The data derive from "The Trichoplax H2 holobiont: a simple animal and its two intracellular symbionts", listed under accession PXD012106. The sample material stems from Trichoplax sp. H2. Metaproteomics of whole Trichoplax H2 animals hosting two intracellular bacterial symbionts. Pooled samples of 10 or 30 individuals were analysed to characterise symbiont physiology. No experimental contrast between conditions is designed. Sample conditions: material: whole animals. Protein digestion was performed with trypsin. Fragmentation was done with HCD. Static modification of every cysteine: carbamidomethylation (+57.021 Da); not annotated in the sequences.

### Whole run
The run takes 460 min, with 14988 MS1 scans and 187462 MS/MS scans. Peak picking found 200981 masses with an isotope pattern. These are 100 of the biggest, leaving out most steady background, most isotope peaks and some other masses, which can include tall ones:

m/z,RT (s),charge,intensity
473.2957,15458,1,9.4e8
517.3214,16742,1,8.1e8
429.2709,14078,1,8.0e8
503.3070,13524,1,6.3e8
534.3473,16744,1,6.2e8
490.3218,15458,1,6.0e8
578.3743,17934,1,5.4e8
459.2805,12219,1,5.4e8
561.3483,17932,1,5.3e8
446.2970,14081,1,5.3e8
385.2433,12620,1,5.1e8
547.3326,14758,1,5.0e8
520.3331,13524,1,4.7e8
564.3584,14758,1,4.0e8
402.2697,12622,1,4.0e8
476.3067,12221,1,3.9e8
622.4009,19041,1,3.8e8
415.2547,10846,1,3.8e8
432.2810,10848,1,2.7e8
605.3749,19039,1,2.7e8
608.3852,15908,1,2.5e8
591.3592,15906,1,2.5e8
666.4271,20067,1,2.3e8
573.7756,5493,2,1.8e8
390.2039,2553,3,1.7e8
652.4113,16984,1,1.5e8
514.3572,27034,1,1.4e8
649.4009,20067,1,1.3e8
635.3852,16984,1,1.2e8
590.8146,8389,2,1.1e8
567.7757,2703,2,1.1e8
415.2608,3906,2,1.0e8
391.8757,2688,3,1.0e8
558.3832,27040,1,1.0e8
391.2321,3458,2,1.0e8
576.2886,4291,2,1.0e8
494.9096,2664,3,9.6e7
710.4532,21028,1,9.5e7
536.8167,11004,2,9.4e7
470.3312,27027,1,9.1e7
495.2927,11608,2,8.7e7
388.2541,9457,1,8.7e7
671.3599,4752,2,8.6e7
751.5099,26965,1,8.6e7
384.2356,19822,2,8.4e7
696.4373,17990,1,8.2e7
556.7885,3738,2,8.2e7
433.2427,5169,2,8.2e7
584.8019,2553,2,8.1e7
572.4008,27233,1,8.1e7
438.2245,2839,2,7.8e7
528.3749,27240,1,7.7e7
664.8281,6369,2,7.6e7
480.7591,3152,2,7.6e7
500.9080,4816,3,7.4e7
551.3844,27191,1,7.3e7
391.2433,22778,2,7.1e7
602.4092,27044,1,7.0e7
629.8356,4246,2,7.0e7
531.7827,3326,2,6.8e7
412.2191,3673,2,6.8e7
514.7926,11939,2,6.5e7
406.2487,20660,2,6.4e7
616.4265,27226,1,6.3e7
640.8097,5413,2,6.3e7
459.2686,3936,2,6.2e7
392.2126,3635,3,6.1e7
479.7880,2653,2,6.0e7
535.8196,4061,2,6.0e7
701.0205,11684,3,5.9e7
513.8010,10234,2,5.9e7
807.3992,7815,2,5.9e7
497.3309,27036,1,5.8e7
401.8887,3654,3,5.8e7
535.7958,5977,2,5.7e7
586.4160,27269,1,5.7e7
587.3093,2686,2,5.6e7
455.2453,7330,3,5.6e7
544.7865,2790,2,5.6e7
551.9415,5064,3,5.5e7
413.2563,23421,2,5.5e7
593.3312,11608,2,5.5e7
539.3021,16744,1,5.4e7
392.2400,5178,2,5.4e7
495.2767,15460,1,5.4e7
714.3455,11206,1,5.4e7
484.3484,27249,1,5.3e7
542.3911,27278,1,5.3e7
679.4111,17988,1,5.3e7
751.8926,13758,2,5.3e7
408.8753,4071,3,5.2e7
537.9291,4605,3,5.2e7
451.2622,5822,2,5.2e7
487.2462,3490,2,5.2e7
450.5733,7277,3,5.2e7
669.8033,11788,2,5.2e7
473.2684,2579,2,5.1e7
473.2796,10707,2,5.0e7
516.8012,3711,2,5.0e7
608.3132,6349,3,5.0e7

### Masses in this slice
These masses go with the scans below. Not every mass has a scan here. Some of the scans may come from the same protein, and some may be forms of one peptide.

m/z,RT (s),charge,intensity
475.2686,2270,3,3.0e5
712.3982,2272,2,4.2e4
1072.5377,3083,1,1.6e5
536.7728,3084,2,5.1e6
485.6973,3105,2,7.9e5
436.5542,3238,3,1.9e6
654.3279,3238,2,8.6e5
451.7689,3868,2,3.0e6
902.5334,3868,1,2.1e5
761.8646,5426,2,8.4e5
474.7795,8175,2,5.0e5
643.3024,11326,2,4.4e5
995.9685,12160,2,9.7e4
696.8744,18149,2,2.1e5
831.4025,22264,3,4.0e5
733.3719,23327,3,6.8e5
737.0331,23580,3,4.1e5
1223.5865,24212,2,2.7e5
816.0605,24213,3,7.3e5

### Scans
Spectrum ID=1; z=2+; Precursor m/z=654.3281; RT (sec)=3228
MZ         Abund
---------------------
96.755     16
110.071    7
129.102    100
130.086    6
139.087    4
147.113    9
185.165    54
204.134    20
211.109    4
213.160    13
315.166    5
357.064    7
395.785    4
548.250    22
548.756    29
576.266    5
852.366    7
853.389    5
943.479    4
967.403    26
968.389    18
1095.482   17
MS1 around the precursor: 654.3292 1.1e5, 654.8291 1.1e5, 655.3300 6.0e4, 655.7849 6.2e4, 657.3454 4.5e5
Call: IVKDFEENEGK, probability 0.99
Protein: Choline/carnitine acyltransferase domain-containing protein (TRIADDRAFT_50581, B3S2C0, Trichoplax adhaerens)
Annotation: {"y1-H2O": 129.102, "a2": 185.165, "y9++ isotope": 548.756, "y8": 967.403, "y9++": 548.250, "y2": 204.134, "y9": 1095.482, "b2": 213.160, "y1": 147.113, "y7": 852.366, "y1-NH3": 130.086, "y5": 576.266, "y3-H2O": 315.166}

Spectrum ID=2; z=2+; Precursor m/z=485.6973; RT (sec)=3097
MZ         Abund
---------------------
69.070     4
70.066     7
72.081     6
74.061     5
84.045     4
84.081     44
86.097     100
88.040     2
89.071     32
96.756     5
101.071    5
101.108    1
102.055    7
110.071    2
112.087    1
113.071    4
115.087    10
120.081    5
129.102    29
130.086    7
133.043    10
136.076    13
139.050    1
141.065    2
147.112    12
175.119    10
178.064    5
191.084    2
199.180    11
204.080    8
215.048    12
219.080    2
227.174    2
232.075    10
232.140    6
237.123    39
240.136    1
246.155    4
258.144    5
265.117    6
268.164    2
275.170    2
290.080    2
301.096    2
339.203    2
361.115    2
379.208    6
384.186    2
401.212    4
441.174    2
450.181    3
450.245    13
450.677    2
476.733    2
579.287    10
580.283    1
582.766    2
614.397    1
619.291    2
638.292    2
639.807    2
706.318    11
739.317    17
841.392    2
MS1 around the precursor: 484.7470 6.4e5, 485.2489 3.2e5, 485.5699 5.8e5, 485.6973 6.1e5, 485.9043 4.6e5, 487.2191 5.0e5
Call: ACCEAFGR, probability 0.99
Protein: Choline/carnitine acyltransferase domain-containing protein (TRIADDRAFT_50581, B3S2C0, Trichoplax adhaerens)
Annotation: {"y6": 739.317, "y4": 450.245, "imm. C(cam)": 133.043, "y5": 579.287, "b2": 232.075, "y1": 175.119, "a2": 204.080, "imm. E": 102.055, "y2": 232.140, "y3": 379.208, "imm. F": 120.081, "imm. E-H2O": 84.045, "y7++": 450.181, "y7-H2O++": 441.174, "imm. R-NH3": 112.087}

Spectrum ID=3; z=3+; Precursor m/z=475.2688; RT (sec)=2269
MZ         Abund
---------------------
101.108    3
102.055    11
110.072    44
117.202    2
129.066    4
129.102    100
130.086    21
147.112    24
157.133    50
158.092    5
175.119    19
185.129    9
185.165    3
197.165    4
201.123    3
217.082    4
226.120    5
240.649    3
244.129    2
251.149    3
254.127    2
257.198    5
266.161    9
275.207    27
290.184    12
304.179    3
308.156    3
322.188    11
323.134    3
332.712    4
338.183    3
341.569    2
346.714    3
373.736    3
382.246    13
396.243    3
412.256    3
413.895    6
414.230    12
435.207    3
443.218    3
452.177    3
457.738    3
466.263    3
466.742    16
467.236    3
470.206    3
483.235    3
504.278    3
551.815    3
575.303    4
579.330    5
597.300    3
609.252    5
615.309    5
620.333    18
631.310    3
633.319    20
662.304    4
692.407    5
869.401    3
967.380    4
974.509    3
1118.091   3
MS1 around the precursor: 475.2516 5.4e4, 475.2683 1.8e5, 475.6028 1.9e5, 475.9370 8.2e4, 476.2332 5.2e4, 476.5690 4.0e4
Call: ALHKELVENDKK, probability 0.99
Protein: Choline/carnitine acyltransferase domain-containing protein (TRIADDRAFT_50581, B3S2C0, Trichoplax adhaerens)
Annotation: {"y1-H2O": 129.102, "a2": 157.133, "imm. H": 110.072, "y2": 275.207, "y1": 147.112, "y1-NH3": 130.086, "y5": 633.319, "y10++": 620.333, "y7-H2O++": 414.230, "imm. E": 102.055, "b3": 322.188, "int(HK)": 266.161, "b2": 185.129, "y10+++": 413.895, "y2-H2O": 257.198, "y5-H2O": 615.309, "b6": 692.407, "b5": 579.330, "b10++": 575.303, "y4": 504.278, "imm. K": 101.108, "b6++": 346.714, "b3-H2O": 304.179, "y9++": 551.815, "y8": 974.509, "b7++": 396.243, "y5-H2O++": 308.156, "int(LH)": 251.149, "y4-NH3++": 244.129}

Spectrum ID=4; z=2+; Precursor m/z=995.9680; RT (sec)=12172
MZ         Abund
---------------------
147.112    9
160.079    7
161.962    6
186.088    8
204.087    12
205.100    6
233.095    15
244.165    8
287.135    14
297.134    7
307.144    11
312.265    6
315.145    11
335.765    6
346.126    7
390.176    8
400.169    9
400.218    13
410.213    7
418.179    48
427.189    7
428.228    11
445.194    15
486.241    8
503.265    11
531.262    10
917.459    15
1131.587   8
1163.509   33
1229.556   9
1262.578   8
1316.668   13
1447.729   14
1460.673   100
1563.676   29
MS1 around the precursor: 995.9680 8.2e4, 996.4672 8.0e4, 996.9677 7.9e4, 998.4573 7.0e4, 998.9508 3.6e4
Call: MTGQIPTVYESCSTAAFK, probability 0.90
Protein: Choline/carnitine acyltransferase domain-containing protein (TRIADDRAFT_50581, B3S2C0, Trichoplax adhaerens)
Annotation: {"y13": 1460.673, "b4": 418.179, "y10": 1163.509, "b2": 233.095, "int(TGQ)": 287.135, "int(TGQI)": 400.218, "a5": 503.265, "b5": 531.262, "b4-H2O": 400.169, "y1": 147.112, "int(GQ)": 186.088, "y11": 1262.578, "a2": 205.100}

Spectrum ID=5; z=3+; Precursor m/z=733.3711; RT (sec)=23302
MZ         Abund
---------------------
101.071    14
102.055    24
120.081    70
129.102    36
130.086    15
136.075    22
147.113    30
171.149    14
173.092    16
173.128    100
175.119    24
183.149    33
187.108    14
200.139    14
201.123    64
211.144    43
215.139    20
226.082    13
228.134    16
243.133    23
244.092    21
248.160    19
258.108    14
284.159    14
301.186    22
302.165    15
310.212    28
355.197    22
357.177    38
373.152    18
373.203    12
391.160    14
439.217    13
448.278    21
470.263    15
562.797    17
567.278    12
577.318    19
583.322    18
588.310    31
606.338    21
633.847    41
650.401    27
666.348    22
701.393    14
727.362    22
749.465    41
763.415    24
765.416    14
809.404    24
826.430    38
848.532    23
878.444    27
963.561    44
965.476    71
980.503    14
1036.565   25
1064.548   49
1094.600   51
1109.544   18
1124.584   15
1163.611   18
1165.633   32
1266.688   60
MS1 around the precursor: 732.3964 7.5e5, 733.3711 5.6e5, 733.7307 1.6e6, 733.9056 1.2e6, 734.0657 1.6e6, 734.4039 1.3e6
Call: ENFVALSNTLESQVVQYEK, probability 0.99
Protein: Choline/carnitine acyltransferase domain-containing protein (TRIADDRAFT_50581, B3S2C0, Trichoplax adhaerens)
Annotation: {"imm. F": 120.081, "y1-H2O": 129.102, "y1": 147.113, "a1": 102.055, "imm. Y": 136.075, "prec-H2O+++": 727.362, "y5": 666.348, "b2": 244.092, "y9": 1109.544, "b3-H2O": 373.152, "y1-NH3": 130.086, "y8": 980.503, "b3": 391.160, "y6": 765.416, "imm. Q": 101.071, "y3": 439.217, "b2-H2O": 226.082, "y4": 567.278}
Further peaks fit a co-eluting peptide: IENIQEVPLVVSDSVESITK/3 at m/z 733.73, with b2 243.133, y2 248.160, b3 357.177, y4 448.278, b4 470.263, y5 577.318, y7 763.415, b7 826.430, y8 878.444, y9 965.476, b9 1036.565, y10 1064.548, y11 1163.611

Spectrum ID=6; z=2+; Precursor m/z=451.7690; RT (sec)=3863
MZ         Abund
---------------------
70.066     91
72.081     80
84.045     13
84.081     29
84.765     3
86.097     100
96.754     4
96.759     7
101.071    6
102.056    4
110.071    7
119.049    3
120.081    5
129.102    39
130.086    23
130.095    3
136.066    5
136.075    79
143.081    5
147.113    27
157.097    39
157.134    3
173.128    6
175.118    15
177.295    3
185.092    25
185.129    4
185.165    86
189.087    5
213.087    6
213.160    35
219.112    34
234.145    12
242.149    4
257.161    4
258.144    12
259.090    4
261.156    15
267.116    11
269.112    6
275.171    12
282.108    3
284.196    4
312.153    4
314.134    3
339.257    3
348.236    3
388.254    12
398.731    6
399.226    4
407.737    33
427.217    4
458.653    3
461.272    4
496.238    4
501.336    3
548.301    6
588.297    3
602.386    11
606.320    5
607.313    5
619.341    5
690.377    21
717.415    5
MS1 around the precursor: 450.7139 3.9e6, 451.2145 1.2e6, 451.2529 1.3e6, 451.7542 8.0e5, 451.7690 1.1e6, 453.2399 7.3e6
Call: VLAASSLNK, probability 0.99
Protein: Choline/carnitine acyltransferase domain-containing protein (TRIADDRAFT_50581, B3S2C0, Trichoplax adhaerens)
Annotation: {"imm. L/I": 86.097, "a2": 185.165, "imm. V": 72.081, "y1-H2O": 129.102, "b2": 213.160, "imm. K-NH3": 84.081, "y1": 147.113, "y1-NH3": 130.086, "y7": 690.377, "y2": 261.156, "y5": 548.301, "y6": 619.341, "y4": 461.272, "b3": 284.196}

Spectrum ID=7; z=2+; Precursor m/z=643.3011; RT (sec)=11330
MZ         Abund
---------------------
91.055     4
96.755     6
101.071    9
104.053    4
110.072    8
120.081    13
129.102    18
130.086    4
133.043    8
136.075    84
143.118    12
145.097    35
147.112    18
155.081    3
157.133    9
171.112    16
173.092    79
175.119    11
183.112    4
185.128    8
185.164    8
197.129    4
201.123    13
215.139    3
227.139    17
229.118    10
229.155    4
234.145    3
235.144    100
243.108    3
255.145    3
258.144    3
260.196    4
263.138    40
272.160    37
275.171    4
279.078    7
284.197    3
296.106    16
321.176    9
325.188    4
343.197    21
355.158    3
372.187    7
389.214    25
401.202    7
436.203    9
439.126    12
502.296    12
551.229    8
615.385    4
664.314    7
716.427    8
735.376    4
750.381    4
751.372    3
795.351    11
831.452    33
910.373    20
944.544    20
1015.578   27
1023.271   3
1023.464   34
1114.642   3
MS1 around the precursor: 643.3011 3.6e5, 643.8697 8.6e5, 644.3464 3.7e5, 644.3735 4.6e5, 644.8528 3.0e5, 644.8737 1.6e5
Call: YVIDMIDDSSK, probability 0.99
Protein: Choline/carnitine acyltransferase domain-containing protein (TRIADDRAFT_50581, B3S2C0, Trichoplax adhaerens)
Annotation: {"a2": 235.144, "imm. Y": 136.075, "b2": 263.138, "y9": 1023.464, "y8": 910.373, "y1": 147.112, "y1-H2O": 129.102, "y7": 795.351, "y3": 321.176, "y4": 436.203, "y5": 551.229, "y6": 664.314, "b6": 735.376, "y1-NH3": 130.086, "imm. M": 104.053, "y2": 234.145}

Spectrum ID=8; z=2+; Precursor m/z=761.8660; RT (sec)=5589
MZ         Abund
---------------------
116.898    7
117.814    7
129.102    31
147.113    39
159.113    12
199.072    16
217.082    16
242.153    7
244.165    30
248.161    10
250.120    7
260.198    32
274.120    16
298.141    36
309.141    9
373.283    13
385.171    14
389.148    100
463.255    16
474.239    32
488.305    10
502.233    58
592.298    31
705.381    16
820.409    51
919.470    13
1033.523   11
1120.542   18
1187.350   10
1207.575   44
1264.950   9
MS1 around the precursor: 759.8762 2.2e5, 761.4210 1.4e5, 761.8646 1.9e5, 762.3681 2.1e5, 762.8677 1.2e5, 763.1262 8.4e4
Call: ESVSSNVDIESQTK, probability 0.99
Protein: Choline/carnitine acyltransferase domain-containing protein (TRIADDRAFT_50581, B3S2C0, Trichoplax adhaerens)
Annotation: {"y7": 820.409, "y11": 1207.575, "y1": 147.113, "b3-H2O": 298.141, "y5": 592.298, "y1-H2O": 129.102, "y10": 1120.542, "y6": 705.381, "b2": 217.082, "y4": 463.255, "b2-H2O": 199.072, "b4-H2O": 385.171, "y8": 919.470, "y9": 1033.523, "y2": 248.161}

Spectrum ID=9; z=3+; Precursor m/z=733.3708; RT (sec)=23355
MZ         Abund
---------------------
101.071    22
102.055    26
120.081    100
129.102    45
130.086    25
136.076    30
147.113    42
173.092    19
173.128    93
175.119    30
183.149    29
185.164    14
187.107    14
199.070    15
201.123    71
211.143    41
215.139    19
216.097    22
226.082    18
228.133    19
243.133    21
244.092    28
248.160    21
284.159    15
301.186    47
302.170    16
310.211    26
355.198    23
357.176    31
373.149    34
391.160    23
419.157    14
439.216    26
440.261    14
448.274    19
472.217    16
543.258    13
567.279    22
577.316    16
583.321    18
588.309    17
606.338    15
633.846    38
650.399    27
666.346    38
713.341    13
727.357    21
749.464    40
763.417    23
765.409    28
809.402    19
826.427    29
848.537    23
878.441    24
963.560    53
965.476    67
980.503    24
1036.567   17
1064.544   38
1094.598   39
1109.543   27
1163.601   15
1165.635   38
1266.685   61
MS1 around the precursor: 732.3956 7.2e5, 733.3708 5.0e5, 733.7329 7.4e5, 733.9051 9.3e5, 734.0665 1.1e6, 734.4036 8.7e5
The same precursor as scan 5. Shared peaks include scan 5's b3, y1, y3, y4, y5, y6, y8 and y9.
Call: ENFVALSNTLESQVVQYEK, probability 0.99
Protein: Choline/carnitine acyltransferase domain-containing protein (TRIADDRAFT_50581, B3S2C0, Trichoplax adhaerens)
Annotation: {"imm. F": 120.081, "y1-H2O": 129.102, "y1": 147.113, "y5": 666.346, "b3-H2O": 373.149, "imm. Y": 136.076, "y6": 765.409, "b2": 244.092, "y9": 1109.543, "a1": 102.055, "y3": 439.216, "y1-NH3": 130.086, "y8": 980.503, "b3": 391.160, "imm. Q": 101.071, "y4": 567.279, "a2": 216.097, "prec-H2O+++": 727.357, "b2-H2O": 226.082, "b4-H2O": 472.217, "b5-H2O": 543.258}
Further peaks fit a co-eluting peptide: IENIQEVPLVVSDSVESITK/3 at m/z 733.73, with b2 243.133, y2 248.160, b3 357.176, y4 448.274, y5 577.316, y7 763.417, b7 826.427, y8 878.441, y9 965.476, b9 1036.567, y10 1064.544

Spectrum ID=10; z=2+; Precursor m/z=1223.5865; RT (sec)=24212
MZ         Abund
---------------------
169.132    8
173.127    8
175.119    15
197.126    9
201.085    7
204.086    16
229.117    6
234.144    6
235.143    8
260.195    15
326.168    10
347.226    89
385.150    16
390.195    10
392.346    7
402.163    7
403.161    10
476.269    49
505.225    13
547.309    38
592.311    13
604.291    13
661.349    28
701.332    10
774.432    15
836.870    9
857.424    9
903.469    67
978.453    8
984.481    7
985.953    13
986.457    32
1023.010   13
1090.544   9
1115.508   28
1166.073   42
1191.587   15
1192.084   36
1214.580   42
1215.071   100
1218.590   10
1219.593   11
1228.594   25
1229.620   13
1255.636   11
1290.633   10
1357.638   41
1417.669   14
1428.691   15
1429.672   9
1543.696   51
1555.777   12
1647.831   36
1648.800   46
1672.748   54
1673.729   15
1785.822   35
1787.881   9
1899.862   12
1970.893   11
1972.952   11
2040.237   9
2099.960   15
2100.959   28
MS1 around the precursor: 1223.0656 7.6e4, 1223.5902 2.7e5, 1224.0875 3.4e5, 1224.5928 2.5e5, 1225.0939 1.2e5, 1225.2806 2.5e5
Call: DTWANLREELEADELNAESLK, probability 0.99
Protein: Choline/carnitine acyltransferase domain-containing protein (TRIADDRAFT_50581, B3S2C0, Trichoplax adhaerens)
Annotation: {"prec-NH3++": 1215.071, "y3": 347.226, "y8": 903.469, "b14": 1672.748, "b13": 1543.696, "y4": 476.269, "y20++": 1166.073, "prec-H2O++": 1214.580, "b11": 1357.638, "y5": 547.309, "b15": 1785.822, "b8": 986.457, "b18 isotope": 2100.959, "b9": 1115.508, "y6": 661.349, "b10": 1228.594, "b3-H2O": 385.150, "y7": 774.432, "y2": 260.195, "b18": 2099.960, "b12": 1428.691, "b17++": 985.953, "b16": 1899.862, "y11 isotope": 1219.593, "y17": 1972.952, "b17": 1970.893, "b6": 701.332, "b3": 403.161, "y11": 1218.590, "b14++": 836.870, "b7": 857.424, "int(EA)": 201.085, "int(NAES)": 402.163}

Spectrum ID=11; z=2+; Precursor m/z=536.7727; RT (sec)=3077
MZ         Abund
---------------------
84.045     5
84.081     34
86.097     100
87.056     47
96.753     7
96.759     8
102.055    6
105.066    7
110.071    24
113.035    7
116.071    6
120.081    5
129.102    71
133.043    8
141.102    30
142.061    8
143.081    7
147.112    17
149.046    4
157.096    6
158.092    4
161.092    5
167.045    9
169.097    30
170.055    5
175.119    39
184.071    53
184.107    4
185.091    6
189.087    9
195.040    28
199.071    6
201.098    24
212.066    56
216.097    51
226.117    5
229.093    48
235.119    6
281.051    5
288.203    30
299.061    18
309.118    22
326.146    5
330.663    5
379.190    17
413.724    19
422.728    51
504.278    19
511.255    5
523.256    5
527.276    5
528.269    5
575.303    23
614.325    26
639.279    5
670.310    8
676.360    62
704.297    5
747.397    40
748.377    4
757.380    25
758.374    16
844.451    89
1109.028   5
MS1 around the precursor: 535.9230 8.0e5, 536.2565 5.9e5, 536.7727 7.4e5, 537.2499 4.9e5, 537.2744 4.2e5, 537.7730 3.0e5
Call: NNPATASEIR, probability 0.99
Protein: Choline/carnitine acyltransferase domain-containing protein (TRIADDRAFT_50581, B3S2C0, Trichoplax adhaerens)
Annotation: {"imm. L/I": 86.097, "y8": 844.451, "y6": 676.360, "b2-NH3": 212.066, "y8++": 422.728, "b2": 229.093, "a1": 87.056, "y7": 747.397, "y1": 175.119, "y2": 288.203, "int(PA)": 169.097, "int(PA-CO)": 141.102, "a2": 201.098, "b3-NH3": 309.118, "y8-H2O++": 413.724, "y4": 504.278, "imm. E": 102.055, "b7-NH3": 639.279, "imm. E-H2O": 84.045, "b3": 326.146, "y1-NH3": 158.092}

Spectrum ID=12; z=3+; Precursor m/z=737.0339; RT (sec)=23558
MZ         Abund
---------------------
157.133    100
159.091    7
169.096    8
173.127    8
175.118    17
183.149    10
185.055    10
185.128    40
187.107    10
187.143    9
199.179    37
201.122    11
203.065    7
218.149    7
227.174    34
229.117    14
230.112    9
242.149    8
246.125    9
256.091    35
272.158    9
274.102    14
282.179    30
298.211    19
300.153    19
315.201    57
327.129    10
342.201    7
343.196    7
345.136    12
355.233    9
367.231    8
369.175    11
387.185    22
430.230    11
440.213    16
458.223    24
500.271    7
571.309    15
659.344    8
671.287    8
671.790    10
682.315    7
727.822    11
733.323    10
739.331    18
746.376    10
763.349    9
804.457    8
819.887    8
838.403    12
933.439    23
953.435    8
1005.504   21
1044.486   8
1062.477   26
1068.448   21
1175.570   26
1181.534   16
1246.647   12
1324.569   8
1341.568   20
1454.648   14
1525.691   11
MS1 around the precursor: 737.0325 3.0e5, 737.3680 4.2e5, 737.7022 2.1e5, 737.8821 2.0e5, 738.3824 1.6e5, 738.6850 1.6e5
Call: AIDSAILALCLDDVGHDDPAK, probability 0.99
Protein: Choline/carnitine acyltransferase domain-containing protein (TRIADDRAFT_50581, B3S2C0, Trichoplax adhaerens)
Annotation: {"a2": 157.133, "y3": 315.201, "b2": 185.128, "int(IL-CO)": 199.179, "int(DSA-H2O)": 256.091, "int(IL)": 227.174, "b5": 458.223, "b4": 387.185, "y10": 1068.448, "y12": 1341.568, "int(AIL)": 298.211, "b3": 300.153, "y7": 739.331, "y11": 1181.534, "b5-H2O": 440.213, "b6": 571.309, "y13": 1454.648, "int(DSA)": 274.102, "int(ID)": 229.117, "y8": 838.403, "y4": 430.230, "y13++": 727.822, "b4-H2O": 369.175, "y14": 1525.691, "y2-NH3": 201.122, "y12++ isotope": 671.790, "int(DS-H2O)": 185.055, "a3": 272.158, "y14++": 763.349, "y15++": 819.887, "y12++": 671.287, "y9": 953.435, "int(PA)": 169.096, "y6": 682.315, "int(DS)": 203.065, "y2": 218.149}
Further peaks fit a co-eluting peptide: VSILESLDQWER/2 at m/z 737.88, with y1 175.118, b2 187.107, y5 733.323, y7 933.439, y8 1062.477, y9 1175.570

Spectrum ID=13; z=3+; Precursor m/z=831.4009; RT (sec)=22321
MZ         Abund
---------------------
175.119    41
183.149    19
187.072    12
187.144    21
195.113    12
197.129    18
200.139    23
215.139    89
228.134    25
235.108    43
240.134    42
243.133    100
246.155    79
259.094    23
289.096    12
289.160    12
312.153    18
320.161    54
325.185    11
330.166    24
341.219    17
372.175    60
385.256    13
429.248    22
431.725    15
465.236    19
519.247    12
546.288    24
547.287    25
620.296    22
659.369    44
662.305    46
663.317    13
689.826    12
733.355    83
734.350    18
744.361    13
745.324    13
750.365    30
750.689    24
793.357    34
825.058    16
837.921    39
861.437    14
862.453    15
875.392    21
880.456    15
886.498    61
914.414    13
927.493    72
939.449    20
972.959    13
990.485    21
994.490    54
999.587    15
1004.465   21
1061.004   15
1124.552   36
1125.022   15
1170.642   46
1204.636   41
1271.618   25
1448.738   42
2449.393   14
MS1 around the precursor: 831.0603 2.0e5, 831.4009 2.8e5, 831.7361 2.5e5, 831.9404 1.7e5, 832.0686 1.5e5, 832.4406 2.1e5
Call: NIAESESSPPEFPINFLTTENR, probability 0.90
Protein: Choline/carnitine acyltransferase domain-containing protein (TRIADDRAFT_50581, B3S2C0, Trichoplax adhaerens)
Annotation: {"y8": 994.490, "y10": 1204.636, "y1": 175.119, "y14++": 837.921, "b2": 228.134, "a2": 200.139, "y5": 620.296, "y7-H2O": 862.453, "y7": 880.456, "y7-H2O++": 431.725, "y2": 289.160, "y4": 519.247}
Further peaks fit a co-eluting peptide: LTDYGNLNILREEL/2 at m/z 831.94, with b2 215.139, b3 330.166, y4 546.288, y5 659.369, y7 886.498, y10 1170.642, y12 1448.738

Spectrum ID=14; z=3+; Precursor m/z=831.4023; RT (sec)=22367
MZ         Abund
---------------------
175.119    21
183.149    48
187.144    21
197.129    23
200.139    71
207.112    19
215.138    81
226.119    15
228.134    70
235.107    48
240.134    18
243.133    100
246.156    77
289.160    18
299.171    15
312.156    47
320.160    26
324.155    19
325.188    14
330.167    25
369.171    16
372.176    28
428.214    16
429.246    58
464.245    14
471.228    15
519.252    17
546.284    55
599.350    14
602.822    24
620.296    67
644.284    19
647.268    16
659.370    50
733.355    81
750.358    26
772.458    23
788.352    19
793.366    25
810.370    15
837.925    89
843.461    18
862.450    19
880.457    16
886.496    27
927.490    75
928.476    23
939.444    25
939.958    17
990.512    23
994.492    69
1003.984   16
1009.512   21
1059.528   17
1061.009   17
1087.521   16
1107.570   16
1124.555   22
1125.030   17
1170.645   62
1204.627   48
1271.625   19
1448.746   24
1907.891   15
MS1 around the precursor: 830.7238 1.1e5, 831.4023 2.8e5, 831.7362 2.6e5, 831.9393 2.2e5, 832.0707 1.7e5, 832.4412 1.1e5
The same precursor as scan 13. Shared peaks include that scan's y1, y2, y4, y5, y7, y8, y10 and y14++.
Call: NIAESESSPPEFPINFLTTENR, probability 0.99
Protein: Choline/carnitine acyltransferase domain-containing protein (TRIADDRAFT_50581, B3S2C0, Trichoplax adhaerens)
Annotation: {"y14++": 837.925, "a2": 200.139, "b2": 228.134, "y8": 994.492, "y5": 620.296, "y10": 1204.627, "y10++": 602.822, "y1": 175.119, "int(PPE)": 324.155, "y7-H2O": 862.450, "b6": 644.284, "y2": 289.160, "y4": 519.252, "b4": 428.214, "y9": 1107.570, "y7": 880.457, "b3": 299.171, "int(PIN)": 325.188}
Further peaks fit a co-eluting peptide: LTDYGNLNILREEL/2 at m/z 831.94, with b2 215.138, b3 330.167, y4 546.284, y5 659.370, y6 772.458, y7 886.496, y10 1170.645

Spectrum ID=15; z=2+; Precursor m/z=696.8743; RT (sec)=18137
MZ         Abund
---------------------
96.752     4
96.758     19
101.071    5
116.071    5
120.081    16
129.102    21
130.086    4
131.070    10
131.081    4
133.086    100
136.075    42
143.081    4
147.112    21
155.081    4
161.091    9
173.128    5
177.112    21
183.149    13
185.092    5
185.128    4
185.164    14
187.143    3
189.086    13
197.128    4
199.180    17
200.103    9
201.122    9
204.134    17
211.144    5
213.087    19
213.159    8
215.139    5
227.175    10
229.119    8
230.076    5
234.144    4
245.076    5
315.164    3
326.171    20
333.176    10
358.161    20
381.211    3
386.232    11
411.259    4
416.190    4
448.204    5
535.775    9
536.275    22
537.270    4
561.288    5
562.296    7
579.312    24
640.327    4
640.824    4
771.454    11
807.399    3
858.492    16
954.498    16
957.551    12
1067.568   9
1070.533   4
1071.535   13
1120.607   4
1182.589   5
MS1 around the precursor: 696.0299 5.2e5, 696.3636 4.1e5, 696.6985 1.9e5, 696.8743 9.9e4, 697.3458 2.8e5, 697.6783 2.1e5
Call: LPDIFLDPTFSK, probability 0.99
Protein: Choline/carnitine acyltransferase domain-containing protein (TRIADDRAFT_50581, B3S2C0, Trichoplax adhaerens)
Annotation: {"y5": 579.312, "y1": 147.112, "y1-H2O": 129.102, "b3": 326.171, "y8": 954.498, "imm. F": 120.081, "a2": 183.149, "y9": 1067.568, "y5-NH3": 562.296, "y10": 1182.589, "b2": 211.144, "y2": 234.144, "y11++ isotope": 640.824, "y1-NH3": 130.086, "y11++": 640.327, "y3": 381.211}

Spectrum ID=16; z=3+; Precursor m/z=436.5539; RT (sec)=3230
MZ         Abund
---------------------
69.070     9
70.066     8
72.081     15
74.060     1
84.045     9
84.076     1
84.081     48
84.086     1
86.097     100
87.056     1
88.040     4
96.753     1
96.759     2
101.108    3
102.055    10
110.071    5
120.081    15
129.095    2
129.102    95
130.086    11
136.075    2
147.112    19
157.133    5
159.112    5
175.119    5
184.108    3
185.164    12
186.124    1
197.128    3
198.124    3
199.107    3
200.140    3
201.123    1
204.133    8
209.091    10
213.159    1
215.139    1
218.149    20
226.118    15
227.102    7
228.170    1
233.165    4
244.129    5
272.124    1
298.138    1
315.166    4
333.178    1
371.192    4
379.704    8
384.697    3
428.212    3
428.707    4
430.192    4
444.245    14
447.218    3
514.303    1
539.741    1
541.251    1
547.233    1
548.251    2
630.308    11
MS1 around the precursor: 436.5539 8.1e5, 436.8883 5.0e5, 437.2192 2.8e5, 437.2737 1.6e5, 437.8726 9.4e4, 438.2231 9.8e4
Same neutral mass as scan 1, in a different charge state and at about the same time. Recurring here: that scan's b2, y1, y2 and y9++.
Call: IVKDFEENEGK, probability 0.98
Protein: Choline/carnitine acyltransferase domain-containing protein (TRIADDRAFT_50581, B3S2C0, Trichoplax adhaerens)
Annotation: {"imm. L/I": 86.097, "y1-H2O": 129.102, "imm. K-NH3": 84.081, "y1": 147.112, "imm. V": 72.081, "imm. F": 120.081, "a2": 185.164, "y1-NH3": 130.086, "imm. E": 102.055, "imm. E-H2O": 84.045, "y2": 204.133, "y3-H2O": 315.166, "y4-NH3": 430.192, "imm. D": 88.040, "y4": 447.218, "imm. K": 101.108, "y9++": 548.251, "b2": 213.159, "imm. N": 87.056, "y1++": 74.060, "y3": 333.178, "y2-H2O": 186.124, "y9-NH3++": 539.741}

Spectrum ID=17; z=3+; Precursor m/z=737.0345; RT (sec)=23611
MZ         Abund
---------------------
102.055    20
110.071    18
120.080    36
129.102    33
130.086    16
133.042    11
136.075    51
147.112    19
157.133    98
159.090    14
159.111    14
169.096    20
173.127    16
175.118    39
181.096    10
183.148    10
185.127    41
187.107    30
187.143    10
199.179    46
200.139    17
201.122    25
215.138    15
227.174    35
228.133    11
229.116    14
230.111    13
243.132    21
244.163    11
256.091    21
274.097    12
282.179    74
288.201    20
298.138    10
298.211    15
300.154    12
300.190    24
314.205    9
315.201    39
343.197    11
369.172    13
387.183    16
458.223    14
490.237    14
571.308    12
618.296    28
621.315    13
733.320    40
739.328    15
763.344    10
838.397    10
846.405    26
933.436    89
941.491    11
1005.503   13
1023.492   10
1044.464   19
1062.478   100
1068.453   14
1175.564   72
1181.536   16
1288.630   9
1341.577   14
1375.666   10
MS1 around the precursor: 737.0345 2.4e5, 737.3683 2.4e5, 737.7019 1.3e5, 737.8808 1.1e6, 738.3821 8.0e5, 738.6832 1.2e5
The same precursor as scan 12. The peaks in common include that scan's b6, y3, y7, y8, y10, y11, y12 and y14++.
Call: AIDSAILALCLDDVGHDDPAK, probability 0.99
Protein: Choline/carnitine acyltransferase domain-containing protein (TRIADDRAFT_50581, B3S2C0, Trichoplax adhaerens)
Annotation: {"a2": 157.133, "b2": 185.127, "y3": 315.201, "y1-H2O": 129.102, "y2-NH3": 201.122, "y1": 147.112, "imm. H": 110.071, "y2-H2O": 200.139, "y11": 1181.536, "y1-NH3": 130.086, "b4": 387.183, "y7": 739.328, "int(AIL)": 298.211, "b5": 458.223, "y10": 1068.453, "y12": 1341.577, "b4-H2O": 369.172, "b3": 300.154, "b6": 571.308, "imm. C(cam)": 133.042, "y8": 838.397, "y14++": 763.344}
Further peaks fit a co-eluting peptide: VSILESLDQWER/2 at m/z 737.88, with y1 175.118, b2 187.107, b3 300.190, y3 490.237, y4 618.296, y5 733.320, y6 846.405, y7 933.436, y8 1062.478, y9 1175.564

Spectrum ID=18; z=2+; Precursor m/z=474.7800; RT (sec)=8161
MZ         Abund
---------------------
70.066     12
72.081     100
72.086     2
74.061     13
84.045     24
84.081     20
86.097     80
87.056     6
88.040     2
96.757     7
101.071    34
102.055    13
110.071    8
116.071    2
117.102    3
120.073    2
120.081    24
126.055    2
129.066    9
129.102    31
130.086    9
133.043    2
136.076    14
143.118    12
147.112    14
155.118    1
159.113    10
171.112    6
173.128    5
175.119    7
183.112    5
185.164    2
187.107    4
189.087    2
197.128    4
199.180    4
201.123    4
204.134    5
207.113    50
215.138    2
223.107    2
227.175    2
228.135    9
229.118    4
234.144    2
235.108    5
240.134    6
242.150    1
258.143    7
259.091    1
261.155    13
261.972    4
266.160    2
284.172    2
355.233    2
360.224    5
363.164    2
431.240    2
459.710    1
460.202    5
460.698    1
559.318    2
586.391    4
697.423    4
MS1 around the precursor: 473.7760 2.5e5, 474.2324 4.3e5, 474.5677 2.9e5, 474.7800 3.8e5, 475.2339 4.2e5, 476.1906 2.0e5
Call: SFQIIVNK, probability 0.95
Protein: Choline/carnitine acyltransferase domain-containing protein (TRIADDRAFT_50581, B3S2C0, Trichoplax adhaerens)
Annotation: {"imm. V": 72.081, "imm. L/I": 86.097, "a2": 207.113, "imm. Q": 101.071, "y1-H2O": 129.102, "imm. Q-NH3": 84.045, "imm. F": 120.081, "imm. K-NH3": 84.081, "y1": 147.112, "y2": 261.155, "y1-NH3": 130.086, "imm. N": 87.056, "y3": 360.224, "b2": 235.108, "y5": 586.391, "y6-NH3": 697.423, "int(II-CO)": 199.180, "int(II)": 227.175, "b3": 363.164, "int(QII)": 355.233, "int(QI)": 242.150}

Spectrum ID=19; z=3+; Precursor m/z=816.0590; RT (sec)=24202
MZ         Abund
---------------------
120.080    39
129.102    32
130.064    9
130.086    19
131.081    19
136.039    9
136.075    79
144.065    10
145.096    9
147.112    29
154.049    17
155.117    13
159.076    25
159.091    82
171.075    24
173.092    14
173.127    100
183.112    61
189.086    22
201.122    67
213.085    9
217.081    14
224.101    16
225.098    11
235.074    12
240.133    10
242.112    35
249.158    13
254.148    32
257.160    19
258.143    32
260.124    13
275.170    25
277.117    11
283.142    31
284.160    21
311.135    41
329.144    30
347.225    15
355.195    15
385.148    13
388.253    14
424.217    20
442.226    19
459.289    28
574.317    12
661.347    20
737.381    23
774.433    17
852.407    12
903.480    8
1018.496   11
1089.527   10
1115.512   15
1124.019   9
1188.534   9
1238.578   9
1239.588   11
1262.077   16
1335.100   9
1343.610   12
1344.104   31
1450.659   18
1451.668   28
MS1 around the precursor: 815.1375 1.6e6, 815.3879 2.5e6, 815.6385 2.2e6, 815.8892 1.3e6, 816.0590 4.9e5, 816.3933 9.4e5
The same neutral mass as scan 10, in a different charge state and at about the same time. Shared peaks include scan 10's b9, y3, y6, y7 and y8.
Call: DTWANLREELEADELNAESLK, probability 0.90
Protein: Choline/carnitine acyltransferase domain-containing protein (TRIADDRAFT_50581, B3S2C0, Trichoplax adhaerens)
Annotation: {"imm. W": 159.091, "y1-H2O": 129.102, "y1": 147.112, "a2": 189.086, "y6": 661.347, "y1-NH3": 130.086, "y7": 774.433, "y3": 347.225, "b9": 1115.512, "b2": 217.081, "b3-H2O": 385.148, "y9": 1018.496, "y10": 1089.527, "y8": 903.480}

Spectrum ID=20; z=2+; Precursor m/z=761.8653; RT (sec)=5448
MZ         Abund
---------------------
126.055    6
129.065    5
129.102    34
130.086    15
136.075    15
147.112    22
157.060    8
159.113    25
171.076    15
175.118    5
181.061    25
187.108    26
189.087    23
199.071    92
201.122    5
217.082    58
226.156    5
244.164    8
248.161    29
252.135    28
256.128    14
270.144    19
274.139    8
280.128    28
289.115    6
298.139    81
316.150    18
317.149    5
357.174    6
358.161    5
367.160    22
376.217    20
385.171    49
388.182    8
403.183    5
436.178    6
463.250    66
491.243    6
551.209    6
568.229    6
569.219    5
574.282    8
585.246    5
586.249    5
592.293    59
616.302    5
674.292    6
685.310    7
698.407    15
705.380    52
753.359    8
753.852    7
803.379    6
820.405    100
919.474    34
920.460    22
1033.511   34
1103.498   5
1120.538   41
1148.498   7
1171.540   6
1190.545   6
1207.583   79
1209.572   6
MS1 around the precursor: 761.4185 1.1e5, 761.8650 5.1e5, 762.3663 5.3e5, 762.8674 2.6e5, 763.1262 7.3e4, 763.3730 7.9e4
Same precursor as scan 8, but 2 min earlier. The peaks in common include that scan's y4, y5, y6, y7, y8, y9, y10 and y11.
Call: ESVSSNVDIESQTK, probability 0.99
Protein: Choline/carnitine acyltransferase domain-containing protein (TRIADDRAFT_50581, B3S2C0, Trichoplax adhaerens)
Annotation: {"y7": 820.405, "b2-H2O": 199.071, "b3-H2O": 298.139, "y11": 1207.583, "y4": 463.250, "y5": 592.293, "b2": 217.082, "y6": 705.380, "b4-H2O": 385.171, "y10": 1120.538, "y9": 1033.511, "y8": 919.474, "y1-H2O": 129.102, "y2": 248.161, "int(SV)": 187.108, "int(SV-CO)": 159.113, "a2": 189.087, "y1": 147.112, "y3": 376.217, "b3": 316.150, "y1-NH3": 130.086, "int(SVS-H2O)": 256.128, "int(SVS)": 274.139, "prec-NH3++": 753.359, "y5-H2O": 574.282, "int(VSSN)": 388.182, "b7-H2O": 685.310, "y11-NH3": 1190.545, "int(SSN)": 289.115, "y7-NH3": 803.379, "int(DIE)": 358.161, "b6-H2O": 586.249, "b4": 403.183}

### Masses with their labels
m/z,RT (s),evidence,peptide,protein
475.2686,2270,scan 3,ALHKELVENDKK,Choline/carnitine acyltransferase domain-containing protein (B3S2C0)
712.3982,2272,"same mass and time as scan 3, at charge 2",ALHKELVENDKK,Choline/carnitine acyltransferase domain-containing protein (B3S2C0)
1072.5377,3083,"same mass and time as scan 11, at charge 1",NNPATASEIR,Choline/carnitine acyltransferase domain-containing protein (B3S2C0)
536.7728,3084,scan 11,NNPATASEIR,Choline/carnitine acyltransferase domain-containing protein (B3S2C0)
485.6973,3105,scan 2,ACCEAFGR,Choline/carnitine acyltransferase domain-containing protein (B3S2C0)
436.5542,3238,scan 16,IVKDFEENEGK,Choline/carnitine acyltransferase domain-containing protein (B3S2C0)
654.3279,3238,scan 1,IVKDFEENEGK,Choline/carnitine acyltransferase domain-containing protein (B3S2C0)
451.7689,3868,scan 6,VLAASSLNK,Choline/carnitine acyltransferase domain-containing protein (B3S2C0)
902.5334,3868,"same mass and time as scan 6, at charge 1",VLAASSLNK,Choline/carnitine acyltransferase domain-containing protein (B3S2C0)
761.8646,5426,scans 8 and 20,ESVSSNVDIESQTK,Choline/carnitine acyltransferase domain-containing protein (B3S2C0)
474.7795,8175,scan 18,SFQIIVNK,Choline/carnitine acyltransferase domain-containing protein (B3S2C0)
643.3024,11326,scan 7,YVIDMIDDSSK,Choline/carnitine acyltransferase domain-containing protein (B3S2C0)
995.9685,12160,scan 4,MTGQIPTVYESCSTAAFK,Choline/carnitine acyltransferase domain-containing protein (B3S2C0)
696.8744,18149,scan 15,LPDIFLDPTFSK,Choline/carnitine acyltransferase domain-containing protein (B3S2C0)
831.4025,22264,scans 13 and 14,NIAESESSPPEFPINFLTTENR,Choline/carnitine acyltransferase domain-containing protein (B3S2C0)
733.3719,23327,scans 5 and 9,ENFVALSNTLESQVVQYEK,Choline/carnitine acyltransferase domain-containing protein (B3S2C0)
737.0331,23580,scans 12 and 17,AIDSAILALCLDDVGHDDPAK,Choline/carnitine acyltransferase domain-containing protein (B3S2C0)
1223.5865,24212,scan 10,DTWANLREELEADELNAESLK,Choline/carnitine acyltransferase domain-containing protein (B3S2C0)
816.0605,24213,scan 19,DTWANLREELEADELNAESLK,Choline/carnitine acyltransferase domain-containing protein (B3S2C0)

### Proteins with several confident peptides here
- Scans 1, 2, 3, 4, 5, 6, 7, 8, 9, 10, 11, 12, 13, 14, 15, 16, 17, 18, 19 and 20: 14 peptides of Choline/carnitine acyltransferase domain-containing protein (TRIADDRAFT_50581, B3S2C0, Trichoplax adhaerens). These scans cover residues 41-63, 165-228, 246-253, 274-284, 290-303, 322-340, 361-378, 394-411 and 429-449 of its 498 residues.